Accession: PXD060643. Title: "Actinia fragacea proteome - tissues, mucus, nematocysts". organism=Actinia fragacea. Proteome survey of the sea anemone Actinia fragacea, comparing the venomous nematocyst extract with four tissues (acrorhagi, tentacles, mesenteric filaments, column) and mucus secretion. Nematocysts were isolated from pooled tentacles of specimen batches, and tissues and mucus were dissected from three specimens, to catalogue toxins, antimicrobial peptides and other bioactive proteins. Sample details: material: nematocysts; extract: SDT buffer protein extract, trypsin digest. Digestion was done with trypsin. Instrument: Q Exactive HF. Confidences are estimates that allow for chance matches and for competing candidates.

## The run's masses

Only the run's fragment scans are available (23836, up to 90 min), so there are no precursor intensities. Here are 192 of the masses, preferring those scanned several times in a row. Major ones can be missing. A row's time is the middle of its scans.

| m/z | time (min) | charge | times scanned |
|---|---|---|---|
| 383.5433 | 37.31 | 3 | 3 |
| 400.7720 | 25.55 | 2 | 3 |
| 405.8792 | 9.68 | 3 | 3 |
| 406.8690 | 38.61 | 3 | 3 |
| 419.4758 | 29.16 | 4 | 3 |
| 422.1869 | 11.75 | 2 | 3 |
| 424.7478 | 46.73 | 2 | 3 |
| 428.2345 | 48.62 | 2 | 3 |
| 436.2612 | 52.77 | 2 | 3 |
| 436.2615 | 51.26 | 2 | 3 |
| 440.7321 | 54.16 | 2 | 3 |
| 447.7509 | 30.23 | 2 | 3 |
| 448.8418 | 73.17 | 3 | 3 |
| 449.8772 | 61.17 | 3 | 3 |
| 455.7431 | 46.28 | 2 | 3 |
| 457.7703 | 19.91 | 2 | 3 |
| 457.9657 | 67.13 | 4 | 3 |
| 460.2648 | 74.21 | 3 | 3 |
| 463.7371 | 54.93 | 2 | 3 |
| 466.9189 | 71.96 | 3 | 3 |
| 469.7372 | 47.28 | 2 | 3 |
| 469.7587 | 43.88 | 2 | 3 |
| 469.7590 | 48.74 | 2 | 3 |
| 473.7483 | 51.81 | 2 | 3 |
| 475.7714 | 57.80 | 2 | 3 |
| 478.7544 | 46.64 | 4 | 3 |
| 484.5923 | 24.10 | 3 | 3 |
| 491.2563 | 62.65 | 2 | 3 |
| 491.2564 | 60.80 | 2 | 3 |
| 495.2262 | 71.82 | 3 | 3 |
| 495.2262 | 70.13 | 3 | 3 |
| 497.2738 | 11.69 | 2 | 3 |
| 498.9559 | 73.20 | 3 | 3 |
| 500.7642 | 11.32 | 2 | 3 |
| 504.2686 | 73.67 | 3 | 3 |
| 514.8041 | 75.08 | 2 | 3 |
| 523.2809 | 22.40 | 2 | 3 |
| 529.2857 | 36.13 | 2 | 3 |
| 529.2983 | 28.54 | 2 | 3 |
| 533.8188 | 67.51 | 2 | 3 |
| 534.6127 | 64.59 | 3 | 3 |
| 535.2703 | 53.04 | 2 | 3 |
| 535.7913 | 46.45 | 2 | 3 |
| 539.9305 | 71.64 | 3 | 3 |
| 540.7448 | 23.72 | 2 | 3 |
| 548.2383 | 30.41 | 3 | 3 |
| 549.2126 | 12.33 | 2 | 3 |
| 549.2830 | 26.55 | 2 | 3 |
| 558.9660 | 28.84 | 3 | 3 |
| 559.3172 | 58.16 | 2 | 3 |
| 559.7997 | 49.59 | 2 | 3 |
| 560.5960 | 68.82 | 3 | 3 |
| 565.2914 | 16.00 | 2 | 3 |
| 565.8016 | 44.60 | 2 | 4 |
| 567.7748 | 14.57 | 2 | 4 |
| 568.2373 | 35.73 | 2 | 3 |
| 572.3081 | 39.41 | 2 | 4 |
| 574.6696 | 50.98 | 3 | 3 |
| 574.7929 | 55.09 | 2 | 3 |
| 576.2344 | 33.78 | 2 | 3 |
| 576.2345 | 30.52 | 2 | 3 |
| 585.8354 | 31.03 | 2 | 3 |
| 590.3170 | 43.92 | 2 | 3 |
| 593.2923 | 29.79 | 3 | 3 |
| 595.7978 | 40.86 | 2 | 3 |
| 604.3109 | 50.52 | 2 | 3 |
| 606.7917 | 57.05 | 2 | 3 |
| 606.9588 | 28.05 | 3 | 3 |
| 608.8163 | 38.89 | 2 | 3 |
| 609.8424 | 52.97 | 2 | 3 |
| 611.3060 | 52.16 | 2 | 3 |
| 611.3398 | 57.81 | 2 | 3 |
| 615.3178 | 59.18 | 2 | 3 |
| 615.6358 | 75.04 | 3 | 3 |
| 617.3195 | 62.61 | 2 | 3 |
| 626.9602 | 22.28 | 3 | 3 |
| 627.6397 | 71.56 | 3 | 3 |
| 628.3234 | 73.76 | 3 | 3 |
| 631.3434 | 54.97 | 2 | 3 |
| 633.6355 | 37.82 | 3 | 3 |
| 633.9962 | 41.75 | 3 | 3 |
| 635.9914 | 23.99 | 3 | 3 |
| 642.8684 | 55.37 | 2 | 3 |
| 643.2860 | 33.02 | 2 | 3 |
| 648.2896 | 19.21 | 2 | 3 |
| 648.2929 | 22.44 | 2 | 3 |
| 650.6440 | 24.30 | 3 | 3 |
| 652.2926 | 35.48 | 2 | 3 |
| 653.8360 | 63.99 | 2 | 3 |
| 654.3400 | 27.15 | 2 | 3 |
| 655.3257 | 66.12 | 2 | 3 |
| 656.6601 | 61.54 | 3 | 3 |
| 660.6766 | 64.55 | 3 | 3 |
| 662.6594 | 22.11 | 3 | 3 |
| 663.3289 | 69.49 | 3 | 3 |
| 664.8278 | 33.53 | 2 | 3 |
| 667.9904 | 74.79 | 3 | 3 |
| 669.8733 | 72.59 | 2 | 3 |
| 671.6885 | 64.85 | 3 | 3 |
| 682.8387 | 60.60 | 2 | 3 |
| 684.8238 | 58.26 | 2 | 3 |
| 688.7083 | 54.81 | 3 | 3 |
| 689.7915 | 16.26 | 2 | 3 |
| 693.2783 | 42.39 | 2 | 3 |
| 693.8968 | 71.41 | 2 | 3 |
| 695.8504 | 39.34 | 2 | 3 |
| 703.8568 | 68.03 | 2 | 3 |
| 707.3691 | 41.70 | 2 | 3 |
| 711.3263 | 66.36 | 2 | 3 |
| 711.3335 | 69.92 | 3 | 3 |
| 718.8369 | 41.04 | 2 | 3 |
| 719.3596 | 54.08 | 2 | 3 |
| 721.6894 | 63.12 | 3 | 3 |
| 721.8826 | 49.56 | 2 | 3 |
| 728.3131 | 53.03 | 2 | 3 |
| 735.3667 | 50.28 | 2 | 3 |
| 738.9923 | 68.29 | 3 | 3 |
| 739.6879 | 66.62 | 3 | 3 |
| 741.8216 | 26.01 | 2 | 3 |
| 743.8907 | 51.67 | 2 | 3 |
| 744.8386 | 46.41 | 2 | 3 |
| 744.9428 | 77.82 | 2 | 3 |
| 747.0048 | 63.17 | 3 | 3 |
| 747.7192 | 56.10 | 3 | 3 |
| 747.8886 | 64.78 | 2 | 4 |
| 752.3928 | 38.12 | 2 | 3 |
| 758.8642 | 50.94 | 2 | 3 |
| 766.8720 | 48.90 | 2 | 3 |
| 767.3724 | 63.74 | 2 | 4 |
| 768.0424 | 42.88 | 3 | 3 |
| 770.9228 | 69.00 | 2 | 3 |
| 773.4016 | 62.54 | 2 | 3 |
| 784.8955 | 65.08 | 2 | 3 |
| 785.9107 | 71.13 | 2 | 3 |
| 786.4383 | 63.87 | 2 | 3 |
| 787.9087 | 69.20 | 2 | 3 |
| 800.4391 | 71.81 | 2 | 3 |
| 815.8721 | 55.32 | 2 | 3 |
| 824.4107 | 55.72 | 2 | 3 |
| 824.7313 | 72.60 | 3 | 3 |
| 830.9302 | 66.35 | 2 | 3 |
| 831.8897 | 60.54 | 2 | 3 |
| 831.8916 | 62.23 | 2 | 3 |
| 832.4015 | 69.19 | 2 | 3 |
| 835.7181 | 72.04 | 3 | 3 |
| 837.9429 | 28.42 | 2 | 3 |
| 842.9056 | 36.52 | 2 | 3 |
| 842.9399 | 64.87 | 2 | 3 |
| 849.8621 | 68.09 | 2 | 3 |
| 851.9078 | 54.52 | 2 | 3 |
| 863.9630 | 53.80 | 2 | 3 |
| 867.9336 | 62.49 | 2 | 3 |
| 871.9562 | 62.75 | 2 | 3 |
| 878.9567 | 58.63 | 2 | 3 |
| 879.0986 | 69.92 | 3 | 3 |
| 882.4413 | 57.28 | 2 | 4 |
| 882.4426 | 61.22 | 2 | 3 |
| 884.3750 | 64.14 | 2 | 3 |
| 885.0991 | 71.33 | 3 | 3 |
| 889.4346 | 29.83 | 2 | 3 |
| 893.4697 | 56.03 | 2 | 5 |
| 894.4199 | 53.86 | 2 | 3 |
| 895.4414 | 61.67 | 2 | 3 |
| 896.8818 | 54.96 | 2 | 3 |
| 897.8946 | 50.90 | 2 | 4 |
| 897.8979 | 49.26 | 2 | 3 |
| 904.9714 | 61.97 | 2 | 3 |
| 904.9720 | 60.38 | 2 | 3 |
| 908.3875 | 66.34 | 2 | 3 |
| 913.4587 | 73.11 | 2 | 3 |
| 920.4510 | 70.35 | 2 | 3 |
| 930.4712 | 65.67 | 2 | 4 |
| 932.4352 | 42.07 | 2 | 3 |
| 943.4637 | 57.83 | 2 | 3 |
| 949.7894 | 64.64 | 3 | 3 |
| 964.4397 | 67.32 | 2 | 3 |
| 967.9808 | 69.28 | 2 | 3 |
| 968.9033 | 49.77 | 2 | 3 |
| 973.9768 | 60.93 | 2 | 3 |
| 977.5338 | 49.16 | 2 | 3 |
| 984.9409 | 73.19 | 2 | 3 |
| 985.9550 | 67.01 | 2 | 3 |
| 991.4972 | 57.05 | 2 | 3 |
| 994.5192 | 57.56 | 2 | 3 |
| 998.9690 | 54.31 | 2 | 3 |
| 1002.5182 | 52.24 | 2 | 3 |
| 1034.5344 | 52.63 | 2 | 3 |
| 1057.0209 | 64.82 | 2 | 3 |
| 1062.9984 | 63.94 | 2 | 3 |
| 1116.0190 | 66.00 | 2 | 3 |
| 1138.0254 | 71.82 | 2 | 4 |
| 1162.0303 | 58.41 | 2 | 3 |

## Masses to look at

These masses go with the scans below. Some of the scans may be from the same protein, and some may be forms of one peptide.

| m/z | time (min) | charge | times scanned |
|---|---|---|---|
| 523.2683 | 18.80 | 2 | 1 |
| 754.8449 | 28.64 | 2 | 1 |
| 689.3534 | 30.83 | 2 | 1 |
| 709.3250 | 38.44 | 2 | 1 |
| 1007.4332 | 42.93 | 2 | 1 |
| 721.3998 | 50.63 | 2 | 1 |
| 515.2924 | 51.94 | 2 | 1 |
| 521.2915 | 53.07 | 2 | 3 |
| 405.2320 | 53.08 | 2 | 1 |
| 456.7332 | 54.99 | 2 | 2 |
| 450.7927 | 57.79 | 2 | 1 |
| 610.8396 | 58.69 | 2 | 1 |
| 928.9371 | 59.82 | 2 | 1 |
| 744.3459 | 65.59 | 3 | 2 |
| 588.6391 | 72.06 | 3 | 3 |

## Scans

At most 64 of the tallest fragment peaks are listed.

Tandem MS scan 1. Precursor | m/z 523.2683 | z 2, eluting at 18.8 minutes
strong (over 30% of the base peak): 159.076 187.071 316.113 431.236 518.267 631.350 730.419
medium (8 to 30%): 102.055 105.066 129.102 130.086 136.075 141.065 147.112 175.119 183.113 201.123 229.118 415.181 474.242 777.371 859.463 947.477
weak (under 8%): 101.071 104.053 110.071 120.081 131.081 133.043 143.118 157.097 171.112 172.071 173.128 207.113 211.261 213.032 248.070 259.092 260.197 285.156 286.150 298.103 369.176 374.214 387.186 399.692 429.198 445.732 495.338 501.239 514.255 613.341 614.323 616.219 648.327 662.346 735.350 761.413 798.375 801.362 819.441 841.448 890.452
Peak identities:
- immonium Q, 101.071
- immonium E, 102.055
- a2, 159.076
- int. LS-CO, 173.128
- y1, 175.119
- int. LS-H2O, 183.113
- b2, 187.071
- int. LS, 201.123
- int. EV, 229.118
- int. EE, 259.092
- y2-NH3, 286.150
- b3-H2O, 298.103
- b3, 316.113
- y3, 374.214
- a4, 387.186
- b4, 415.181
- y4, 431.236
- y5-NH3, 501.239
- precursor-H2O 2+, 514.255
- y5, 518.267
- y6-H2O, 613.341
- y6-NH3, 614.323
- y6, 631.350
- y7, 730.419
- y8-H2O, 841.448
- y8, 859.463
Rank 1: GEEVLSGAQR
Reliability: confident, 99%
From: Aspartate--tRNA ligase, cytoplasmic (LOC116299569, A0A6P8IAA1, Actinia tenebrosa)

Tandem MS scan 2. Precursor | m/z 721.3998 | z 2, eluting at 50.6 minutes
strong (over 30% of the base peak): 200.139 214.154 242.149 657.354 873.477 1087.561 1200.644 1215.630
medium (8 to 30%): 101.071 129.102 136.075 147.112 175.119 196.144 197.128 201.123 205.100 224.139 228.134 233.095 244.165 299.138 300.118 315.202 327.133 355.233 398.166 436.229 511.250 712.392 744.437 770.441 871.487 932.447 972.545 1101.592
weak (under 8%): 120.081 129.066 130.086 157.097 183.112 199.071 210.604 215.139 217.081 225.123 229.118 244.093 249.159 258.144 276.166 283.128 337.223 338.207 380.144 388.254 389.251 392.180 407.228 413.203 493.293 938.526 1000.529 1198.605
Peak identities:
- a1, 101.071
- y1-H2O, 129.102
- y1-NH3, 130.086
- y1, 147.112
- int. LS-H2O, 183.112
- int. TL-H2O, 197.128
- int. SE-H2O, 199.071
- int. LS, 201.123
- a2, 214.154
- int. TL, 215.139
- int. SE, 217.081
- b2-H2O, 224.139
- b2-NH3, 225.123
- b2, 242.149
- int. DQ, 244.093
- b3-H2O, 337.223
- b3-NH3, 338.207
- b3, 355.233
- y3, 388.254
- int. PGDQ, 398.166
- int. PGDQL, 511.250
- y6, 657.354
- precursor-H2O 2+, 712.392
- y7, 770.441
- y8, 871.487
- y9, 1000.529
- y10, 1087.561
- y11, 1200.644
Rank 1: QILSETLPGDQLK
Reliability: confident, 99%
From: Dedicator of cytokinesis protein 1-like (LOC116287091, A0A6P8H1P1, Actinia tenebrosa)
Probably co-isolated: NINEVENQILTR/2 at m/z 721.88, with y1 175.119, b2 228.134, y2 276.166, y3 389.251, y6 744.437, y7 873.477, y8 972.545, y9 1101.592, y10 1215.630

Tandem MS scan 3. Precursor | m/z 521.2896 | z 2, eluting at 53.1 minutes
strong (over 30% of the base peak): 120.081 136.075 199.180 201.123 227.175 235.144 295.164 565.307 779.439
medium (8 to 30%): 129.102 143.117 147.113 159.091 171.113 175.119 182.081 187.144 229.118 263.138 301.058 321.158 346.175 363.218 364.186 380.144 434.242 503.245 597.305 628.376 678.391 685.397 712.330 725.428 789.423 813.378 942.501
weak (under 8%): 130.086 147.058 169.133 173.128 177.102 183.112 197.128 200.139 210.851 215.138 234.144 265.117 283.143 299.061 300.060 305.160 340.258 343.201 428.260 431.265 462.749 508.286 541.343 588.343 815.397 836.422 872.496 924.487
Peak identities:
- immonium F, 120.081
- immonium Y, 136.075
- int. IG-CO, 143.117
- int. IG, 171.113
- y1, 175.119
- int. TI-CO, 187.144
- int. TI-H2O, 197.128
- int. TI, 215.138
- a2, 235.144
- b2, 263.138
- int. YT, 265.117
- y2-NH3, 305.160
- b3-H2O, 346.175
- b3, 364.186
- y8-H2O 2+, 462.749
- y4, 508.286
- y5, 565.307
- y6, 678.391
- y7, 779.439
- y8-H2O, 924.487
- y8, 942.501
Rank 1: VYTIGSVFR
Reliability: confident, 99%
From: Aspartate--tRNA ligase, cytoplasmic (LOC116299569, A0A6P8IAA1, Actinia tenebrosa)

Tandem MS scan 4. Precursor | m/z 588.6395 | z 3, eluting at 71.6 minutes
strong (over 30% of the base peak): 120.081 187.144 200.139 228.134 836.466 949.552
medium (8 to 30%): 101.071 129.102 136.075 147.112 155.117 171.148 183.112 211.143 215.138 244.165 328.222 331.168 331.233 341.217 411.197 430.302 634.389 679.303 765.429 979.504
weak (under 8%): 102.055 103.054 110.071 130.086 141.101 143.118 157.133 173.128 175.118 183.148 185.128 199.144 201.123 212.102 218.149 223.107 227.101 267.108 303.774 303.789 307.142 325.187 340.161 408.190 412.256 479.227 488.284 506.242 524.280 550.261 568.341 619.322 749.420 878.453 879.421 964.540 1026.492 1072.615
Peak identities:
- immonium Q, 101.071
- immonium E, 102.055
- immonium F, 120.081
- y1-H2O, 129.102
- y1-NH3, 130.086
- y1, 147.112
- a2, 187.144
- b2, 215.138
- y2, 307.142
- y3, 408.190
- y4, 479.227
- y5, 550.261
- y6, 679.303
- y8, 879.421
- y9, 1026.492
Rank 1: TIPNQAIFSIEAATC[Carbamidomethyl]K
Reliability: confident, 99%
From: Aspartate--tRNA ligase, cytoplasmic (LOC116299569, A0A6P8IAA1, Actinia tenebrosa)

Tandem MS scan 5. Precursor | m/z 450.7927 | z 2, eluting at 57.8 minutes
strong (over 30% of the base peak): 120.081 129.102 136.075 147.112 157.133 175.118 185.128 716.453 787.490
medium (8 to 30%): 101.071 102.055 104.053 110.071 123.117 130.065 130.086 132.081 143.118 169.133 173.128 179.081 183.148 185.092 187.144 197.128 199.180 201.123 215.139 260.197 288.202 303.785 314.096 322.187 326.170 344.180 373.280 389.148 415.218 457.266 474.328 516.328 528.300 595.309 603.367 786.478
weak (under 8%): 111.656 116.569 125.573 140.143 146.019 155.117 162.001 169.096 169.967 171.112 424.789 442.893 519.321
Peak identities:
- immonium E, 102.055
- y1-H2O, 129.102
- y1-NH3, 130.086
- y1, 147.112
- a2, 157.133
- b2, 185.128
- y2, 260.197
- int. LET-H2O, 326.170
- int. LET, 344.180
- y3, 373.280
- int. ALET, 415.218
- int. LETL, 457.266
- y4, 474.328
- b5, 528.300
- y5, 603.367
- y6, 716.453
- y7, 787.490
Rank 1: IALETLLK
Reliability: confident, 99%
From: Uncharacterized protein LOC116287814 (LOC116287814, A0A6P8HCH0, Actinia tenebrosa)

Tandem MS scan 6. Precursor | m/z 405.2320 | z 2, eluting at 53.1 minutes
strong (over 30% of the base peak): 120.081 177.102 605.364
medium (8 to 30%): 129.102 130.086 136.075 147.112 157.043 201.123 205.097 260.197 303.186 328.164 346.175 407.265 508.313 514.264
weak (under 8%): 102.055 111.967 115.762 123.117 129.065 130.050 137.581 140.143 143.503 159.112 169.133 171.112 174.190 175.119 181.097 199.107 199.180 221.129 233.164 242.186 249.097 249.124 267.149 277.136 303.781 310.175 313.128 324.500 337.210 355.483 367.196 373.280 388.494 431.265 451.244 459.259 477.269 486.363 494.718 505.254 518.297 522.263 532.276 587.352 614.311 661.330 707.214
Peak identities:
- immonium F, 120.081
- y1-H2O, 129.102
- y1-NH3, 130.086
- y1, 147.112
- int. PT-CO, 171.112
- a2, 177.102
- int. PT-H2O, 181.097
- int. PT, 199.107
- b2, 205.097
- int. TF-CO, 221.129
- y2-H2O, 242.186
- int. TF, 249.124
- y2, 260.197
- y5 2+, 303.186
- int. FPT-H2O, 328.164
- int. FPT, 346.175
- y3, 407.265
- int. PTFL, 459.259
- y4, 508.313
- y5-H2O, 587.352
- y5, 605.364
Rank 1: GFPTFLK
Reliability: confident, 99%
From: Dedicator of cytokinesis protein 1-like (LOC116287091, A0A6P8H1P1, Actinia tenebrosa)

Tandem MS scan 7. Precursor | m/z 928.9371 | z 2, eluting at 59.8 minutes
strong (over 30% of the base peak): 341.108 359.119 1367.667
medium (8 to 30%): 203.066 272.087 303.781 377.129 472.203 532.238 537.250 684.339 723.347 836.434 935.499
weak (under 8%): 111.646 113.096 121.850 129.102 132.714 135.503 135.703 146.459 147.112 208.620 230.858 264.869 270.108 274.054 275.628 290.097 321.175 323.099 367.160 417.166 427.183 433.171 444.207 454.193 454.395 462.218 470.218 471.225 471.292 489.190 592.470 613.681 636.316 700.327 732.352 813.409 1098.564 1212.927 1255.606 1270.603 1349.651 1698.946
Peak identities:
- y1-H2O, 129.102
- y1, 147.112
- b2, 203.066
- int. PGD, 270.108
- b3-H2O, 272.087
- b3, 290.097
- y3, 321.175
- b4-H2O, 359.119
- b4, 377.129
- int. PGDY, 433.171
- b5-H2O, 472.203
- int. PGDYV, 532.238
- y5, 537.250
- y6, 636.316
- y13 2+, 684.339
- y7, 723.347
- y8, 836.434
- y9, 935.499
- y10, 1098.564
- y12, 1270.603
- y13-H2O, 1349.651
- y13, 1367.667
Rank 1: DSSSIPGDYVLSVSESSK
Reliability: probable, 90%
From: Adapter molecule crk-like (LOC116308625, A0A6P8J5I7, Actinia tenebrosa)

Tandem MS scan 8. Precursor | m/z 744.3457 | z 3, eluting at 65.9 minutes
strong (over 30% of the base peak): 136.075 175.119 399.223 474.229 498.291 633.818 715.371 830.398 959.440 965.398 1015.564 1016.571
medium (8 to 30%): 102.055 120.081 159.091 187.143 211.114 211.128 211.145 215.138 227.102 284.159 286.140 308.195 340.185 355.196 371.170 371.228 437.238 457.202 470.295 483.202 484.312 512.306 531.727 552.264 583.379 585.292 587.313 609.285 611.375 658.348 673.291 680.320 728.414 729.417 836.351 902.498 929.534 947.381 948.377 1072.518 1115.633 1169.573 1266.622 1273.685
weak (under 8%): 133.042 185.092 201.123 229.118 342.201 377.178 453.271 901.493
Peak identities: no assignments
Rank 1: no peptide assigned

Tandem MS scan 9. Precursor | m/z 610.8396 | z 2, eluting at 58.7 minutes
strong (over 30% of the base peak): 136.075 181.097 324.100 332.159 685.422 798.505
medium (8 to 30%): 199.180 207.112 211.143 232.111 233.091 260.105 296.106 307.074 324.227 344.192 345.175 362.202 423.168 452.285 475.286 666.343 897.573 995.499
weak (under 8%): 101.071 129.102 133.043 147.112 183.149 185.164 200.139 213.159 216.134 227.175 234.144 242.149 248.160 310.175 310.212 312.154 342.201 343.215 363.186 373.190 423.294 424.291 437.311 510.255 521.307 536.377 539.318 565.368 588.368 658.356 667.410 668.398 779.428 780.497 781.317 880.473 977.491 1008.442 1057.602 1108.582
Peak identities:
- immonium Q, 101.071
- y1-H2O, 129.102
- immonium C(cam), 133.043
- immonium Y, 136.075
- y1, 147.112
- int. LP-CO, 183.149
- int. VL-CO, 185.164
- int. LI-CO, 199.180
- int. LP, 211.143
- int. VL, 213.159
- y2-H2O, 216.134
- int. LI, 227.175
- int. C[Carbamidomethyl]V-CO, 232.111
- y2, 234.144
- int. IQ, 242.149
- int. C[Carbamidomethyl]V, 260.105
- a2, 296.106
- int. VLP, 310.212
- b2, 324.100
- int. LPL, 324.227
- y6 2+, 343.215
- y3-H2O, 344.192
- y3-NH3, 345.175
- y3, 362.202
- int. C[Carbamidomethyl]VL, 373.190
- b3, 423.168
- int. VLPL, 423.294
- int. LPLI, 437.311
- int. PLIQ, 452.285
- y4, 475.286
- int. PLIQS, 539.318
- y5, 588.368
- y6-H2O, 667.410
- y6-NH3, 668.398
- y6, 685.422
- y7-H2O, 780.497
- y7, 798.505
- y8, 897.573
- y9, 1057.602
Rank 1: YC[Carbamidomethyl]VLPLIQSK
Reliability: confident, 99%
From: Aspartate--tRNA ligase, cytoplasmic (LOC116299569, A0A6P8IAA1, Actinia tenebrosa)

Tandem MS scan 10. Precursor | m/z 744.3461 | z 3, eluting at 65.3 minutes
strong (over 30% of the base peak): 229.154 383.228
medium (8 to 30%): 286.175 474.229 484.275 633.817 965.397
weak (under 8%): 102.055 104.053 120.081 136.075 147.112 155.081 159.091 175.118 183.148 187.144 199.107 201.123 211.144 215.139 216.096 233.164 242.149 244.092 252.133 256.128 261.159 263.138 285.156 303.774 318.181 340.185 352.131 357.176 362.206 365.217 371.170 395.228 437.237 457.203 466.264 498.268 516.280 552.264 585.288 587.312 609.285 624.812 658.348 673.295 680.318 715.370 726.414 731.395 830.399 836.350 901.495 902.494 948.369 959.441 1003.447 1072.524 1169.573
Peak identities: no assignments
Rank 1: unidentified

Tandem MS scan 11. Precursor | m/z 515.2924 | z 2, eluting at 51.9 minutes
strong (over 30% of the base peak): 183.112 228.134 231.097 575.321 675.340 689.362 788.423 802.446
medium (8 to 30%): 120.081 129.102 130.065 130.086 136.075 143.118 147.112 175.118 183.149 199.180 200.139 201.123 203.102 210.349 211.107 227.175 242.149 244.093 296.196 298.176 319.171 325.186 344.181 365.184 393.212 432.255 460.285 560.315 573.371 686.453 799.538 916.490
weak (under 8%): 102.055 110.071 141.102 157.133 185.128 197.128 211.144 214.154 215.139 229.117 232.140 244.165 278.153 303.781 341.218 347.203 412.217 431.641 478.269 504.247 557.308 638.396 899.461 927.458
Peak identities:
- y1-H2O, 129.102
- y1-NH3, 130.086
- y1, 147.112
- int. LS-H2O, 183.112
- int. PL-CO, 183.149
- a2, 200.139
- int. LS, 201.123
- b2-NH3, 211.107
- int. PL, 211.144
- b2, 228.134
- y2, 278.153
- int. PLS, 298.176
- int. INP, 325.186
- b3, 341.218
- y3, 365.184
- y7-NH3 2+, 393.212
- int. NPLS, 412.217
- y4, 478.269
- y5-H2O, 557.308
- y5, 575.321
- y6, 689.362
- y7, 802.446
- y8-NH3, 899.461
- y8, 916.490
Rank 1: LNINPLSMK
Reliability: confident, 99%
From: Dedicator of cytokinesis protein 1-like (LOC116287091, A0A6P8H1P1, Actinia tenebrosa)

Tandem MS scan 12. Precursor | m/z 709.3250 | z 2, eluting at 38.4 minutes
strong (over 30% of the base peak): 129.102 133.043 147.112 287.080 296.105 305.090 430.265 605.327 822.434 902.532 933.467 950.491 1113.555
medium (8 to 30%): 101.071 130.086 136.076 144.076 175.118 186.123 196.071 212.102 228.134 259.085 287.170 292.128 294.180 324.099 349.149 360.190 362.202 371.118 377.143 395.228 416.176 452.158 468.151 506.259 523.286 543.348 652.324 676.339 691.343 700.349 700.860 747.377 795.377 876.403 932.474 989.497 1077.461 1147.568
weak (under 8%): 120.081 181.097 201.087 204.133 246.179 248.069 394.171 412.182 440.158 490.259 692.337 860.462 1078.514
Peak identities:
- immonium Q, 101.071
- immonium F, 120.081
- y1-H2O, 129.102
- y1-NH3, 130.086
- immonium C(cam), 133.043
- immonium Y, 136.076
- y1, 147.112
- b3-H2O, 287.080
- y2, 294.180
- b3, 305.090
- y3, 395.228
- int. GEQT, 416.176
- a4, 440.158
- int. C[Carbamidomethyl]YQ, 452.158
- b4, 468.151
- y4-NH3, 506.259
- y4, 523.286
- y5, 652.324
- y6-H2O, 691.343
- y7, 822.434
- y8-H2O, 932.474
- y8-NH3, 933.467
- y8, 950.491
- y9, 1113.555
Rank 1: GSC[Carbamidomethyl]YQIGEQTFK
Reliability: confident, 99%
From: Adapter molecule crk-like (LOC116308625, A0A6P8J5I7, Actinia tenebrosa)
Probably co-isolated: EAAGTELAWQSAGK/2 at m/z 709.85, with b2 201.087, y2 204.133, y4 362.202, y5 490.259, y6 676.339, y7 747.377, y8 860.462, y9 989.497, y11 1147.568

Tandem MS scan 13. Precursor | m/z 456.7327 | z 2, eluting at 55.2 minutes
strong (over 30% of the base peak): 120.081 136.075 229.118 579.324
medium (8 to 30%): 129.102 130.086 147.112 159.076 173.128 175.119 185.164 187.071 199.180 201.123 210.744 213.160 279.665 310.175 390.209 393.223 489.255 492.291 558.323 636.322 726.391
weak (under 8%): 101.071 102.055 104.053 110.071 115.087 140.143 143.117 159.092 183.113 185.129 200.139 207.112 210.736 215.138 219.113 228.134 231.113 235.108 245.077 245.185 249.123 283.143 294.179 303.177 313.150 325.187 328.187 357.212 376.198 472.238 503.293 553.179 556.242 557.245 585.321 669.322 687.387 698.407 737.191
Peak identities:
- immonium F, 120.081
- a2, 159.076
- y1, 175.119
- b2, 187.071
- y3-NH3, 376.198
- y7-H2O 2+, 390.209
- y3, 393.223
- y4, 492.291
- y5, 579.324
- y6, 726.391
Rank 1: DAFSVFAR
Reliability: confident, 99%
From: Plasminogen-like (LOC116303098, A0A6P8ING9, Actinia tenebrosa)

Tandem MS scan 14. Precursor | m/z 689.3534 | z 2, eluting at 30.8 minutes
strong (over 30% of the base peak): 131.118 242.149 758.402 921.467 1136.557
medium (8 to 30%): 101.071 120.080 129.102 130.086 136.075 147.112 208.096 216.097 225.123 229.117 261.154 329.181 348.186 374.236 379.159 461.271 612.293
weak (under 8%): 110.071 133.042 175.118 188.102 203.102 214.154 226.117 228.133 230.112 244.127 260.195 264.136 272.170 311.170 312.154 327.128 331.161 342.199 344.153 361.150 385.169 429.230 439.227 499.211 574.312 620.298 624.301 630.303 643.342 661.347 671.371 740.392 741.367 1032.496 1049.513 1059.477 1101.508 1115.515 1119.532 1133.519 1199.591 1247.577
Peak identities:
- immonium Q, 101.071
- y1-H2O, 129.102
- y1-NH3, 130.086
- immonium Y, 136.075
- y1, 147.112
- int. QS-CO, 188.102
- a2, 214.154
- int. QS, 216.097
- b2-NH3, 225.123
- int. NL, 228.133
- b2, 242.149
- y2, 260.195
- b3-H2O, 311.170
- b3-NH3, 312.154
- b3, 329.181
- int. QSQ, 344.153
- int. SQY-H2O, 361.150
- y3, 374.236
- int. SQY, 379.159
- int. PSAE, 385.169
- b4-H2O, 439.227
- int. PSAEN, 499.211
- y5, 574.312
- int. PSAENL, 612.293
- b5, 620.298
- y11-NH3 2+, 624.301
- y6-H2O, 643.342
- y6, 661.347
- y7-H2O, 740.392
- y7-NH3, 741.367
- y7, 758.402
- y8, 921.467
- y9-NH3, 1032.496
- y9, 1049.513
- y10-NH3, 1119.532
- y10, 1136.557
- y11-NH3, 1247.577
Rank 1: LQSQYPSAENLK
Reliability: confident, 99%
From: Dedicator of cytokinesis protein 1-like (LOC116287091, A0A6P8H1P1, Actinia tenebrosa)

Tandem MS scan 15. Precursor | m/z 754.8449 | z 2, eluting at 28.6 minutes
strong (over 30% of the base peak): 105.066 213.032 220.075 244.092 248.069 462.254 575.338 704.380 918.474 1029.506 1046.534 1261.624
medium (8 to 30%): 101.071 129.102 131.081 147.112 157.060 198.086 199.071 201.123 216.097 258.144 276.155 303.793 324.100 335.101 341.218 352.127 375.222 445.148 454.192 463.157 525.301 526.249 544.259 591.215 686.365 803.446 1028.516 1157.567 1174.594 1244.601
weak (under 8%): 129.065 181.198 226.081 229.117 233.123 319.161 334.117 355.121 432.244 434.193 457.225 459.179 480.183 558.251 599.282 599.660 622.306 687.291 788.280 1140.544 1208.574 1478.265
Peak identities:
- immonium Q, 101.071
- y1-H2O, 129.102
- y1, 147.112
- int. SQ-H2O, 198.086
- int. IS, 201.123
- int. SQ, 216.097
- a2, 220.075
- int. VE, 229.117
- int. QD, 244.092
- b2, 248.069
- y2-H2O, 258.144
- y2, 276.155
- b3, 335.101
- y3, 375.222
- b4-H2O, 445.148
- int. DVEI, 457.225
- int. SQQD, 459.179
- y4, 462.254
- b4, 463.157
- y5, 575.338
- b5, 591.215
- y11-H2O 2+, 622.306
- y6-H2O, 686.365
- y6, 704.380
- b7-NH3, 788.280
- y7, 803.446
- y8, 918.474
- y9-H2O, 1028.516
- y9-NH3, 1029.506
- y9, 1046.534
- y10-NH3, 1157.567
- y10, 1174.594
- y11-NH3, 1244.601
- y11, 1261.624
Rank 1: SC[Carbamidomethyl]SQQDVEISVEK
Reliability: probable, 90%
From: Aspartate--tRNA ligase, cytoplasmic (LOC116299569, A0A6P8IAA1, Actinia tenebrosa)

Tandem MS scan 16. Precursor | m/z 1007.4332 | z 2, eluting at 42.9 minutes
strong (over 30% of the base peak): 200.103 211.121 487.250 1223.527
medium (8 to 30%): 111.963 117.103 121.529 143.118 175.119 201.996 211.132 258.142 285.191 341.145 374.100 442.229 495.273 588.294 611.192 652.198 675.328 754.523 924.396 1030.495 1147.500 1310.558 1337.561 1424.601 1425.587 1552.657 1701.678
Peak identities:
- b3, 200.103
- y2-H2O, 258.142
- int. PNE, 341.145
- b5, 442.229
- y4, 487.250
- y5, 588.294
- y6, 675.328
- y10, 1147.500
- y11, 1310.558
- y12, 1425.587
- y14, 1701.678
Rank 1: AAGIEM[Oxidation]DYDEDLSTPNEK
Reliability: confident, 99%
From: Aspartate--tRNA ligase, cytoplasmic (LOC116299569, A0A6P8IAA1, Actinia tenebrosa)

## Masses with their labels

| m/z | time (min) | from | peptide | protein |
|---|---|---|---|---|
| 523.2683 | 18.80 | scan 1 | GEEVLSGAQR | Aspartate--tRNA ligase, cytoplasmic (A0A6P8IAA1) |
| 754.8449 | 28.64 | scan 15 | SC[Carbamidomethyl]SQQDVEISVEK | Aspartate--tRNA ligase, cytoplasmic (A0A6P8IAA1) |
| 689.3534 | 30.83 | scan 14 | LQSQYPSAENLK | Dedicator of cytokinesis protein 1-like (A0A6P8H1P1) |
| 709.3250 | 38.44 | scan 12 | GSC[Carbamidomethyl]YQIGEQTFK | Adapter molecule crk-like (A0A6P8J5I7) |
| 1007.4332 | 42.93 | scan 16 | AAGIEM[Oxidation]DYDEDLSTPNEK | Aspartate--tRNA ligase, cytoplasmic (A0A6P8IAA1) |
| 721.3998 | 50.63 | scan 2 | QILSETLPGDQLK | Dedicator of cytokinesis protein 1-like (A0A6P8H1P1) |
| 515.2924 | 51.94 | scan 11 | LNINPLSMK | Dedicator of cytokinesis protein 1-like (A0A6P8H1P1) |
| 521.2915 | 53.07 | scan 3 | VYTIGSVFR | Aspartate--tRNA ligase, cytoplasmic (A0A6P8IAA1) |
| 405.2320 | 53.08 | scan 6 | GFPTFLK | Dedicator of cytokinesis protein 1-like (A0A6P8H1P1) |
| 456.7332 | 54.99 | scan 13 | DAFSVFAR | Plasminogen-like (A0A6P8ING9) |
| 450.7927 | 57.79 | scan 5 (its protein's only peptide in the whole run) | IALETLLK | Uncharacterized protein LOC116287814 (A0A6P8HCH0) (rests on one peptide) |
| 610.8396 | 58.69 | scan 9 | YC[Carbamidomethyl]VLPLIQSK | Aspartate--tRNA ligase, cytoplasmic (A0A6P8IAA1) |
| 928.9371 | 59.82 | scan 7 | DSSSIPGDYVLSVSESSK | Adapter molecule crk-like (A0A6P8J5I7) |
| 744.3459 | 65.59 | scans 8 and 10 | unknown | - |
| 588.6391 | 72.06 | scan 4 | TIPNQAIFSIEAATC[Carbamidomethyl]K | Aspartate--tRNA ligase, cytoplasmic (A0A6P8IAA1) |

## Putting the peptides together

- Scans 1, 3, 4, 9, 15 and 16: 6 peptides of Aspartate--tRNA ligase, cytoplasmic (LOC116299569, A0A6P8IAA1, Actinia tenebrosa). These scans cover residues 107-116, 207-219, 263-278, 339-347, 431-448 and 496-505 of its 575 residues.
- Scans 2, 6, 11 and 14: 4 peptides of Dedicator of cytokinesis protein 1-like (LOC116287091, A0A6P8H1P1, Actinia tenebrosa). These scans cover residues 126-138, 1331-1337, 1358-1369 and 1502-1510 of its 1759 residues.
- Scans 7 and 12: 2 peptides of Adapter molecule crk-like (LOC116308625, A0A6P8J5I7, Actinia tenebrosa). These scans cover residues 35-52 and 62-73 of its 260 residues.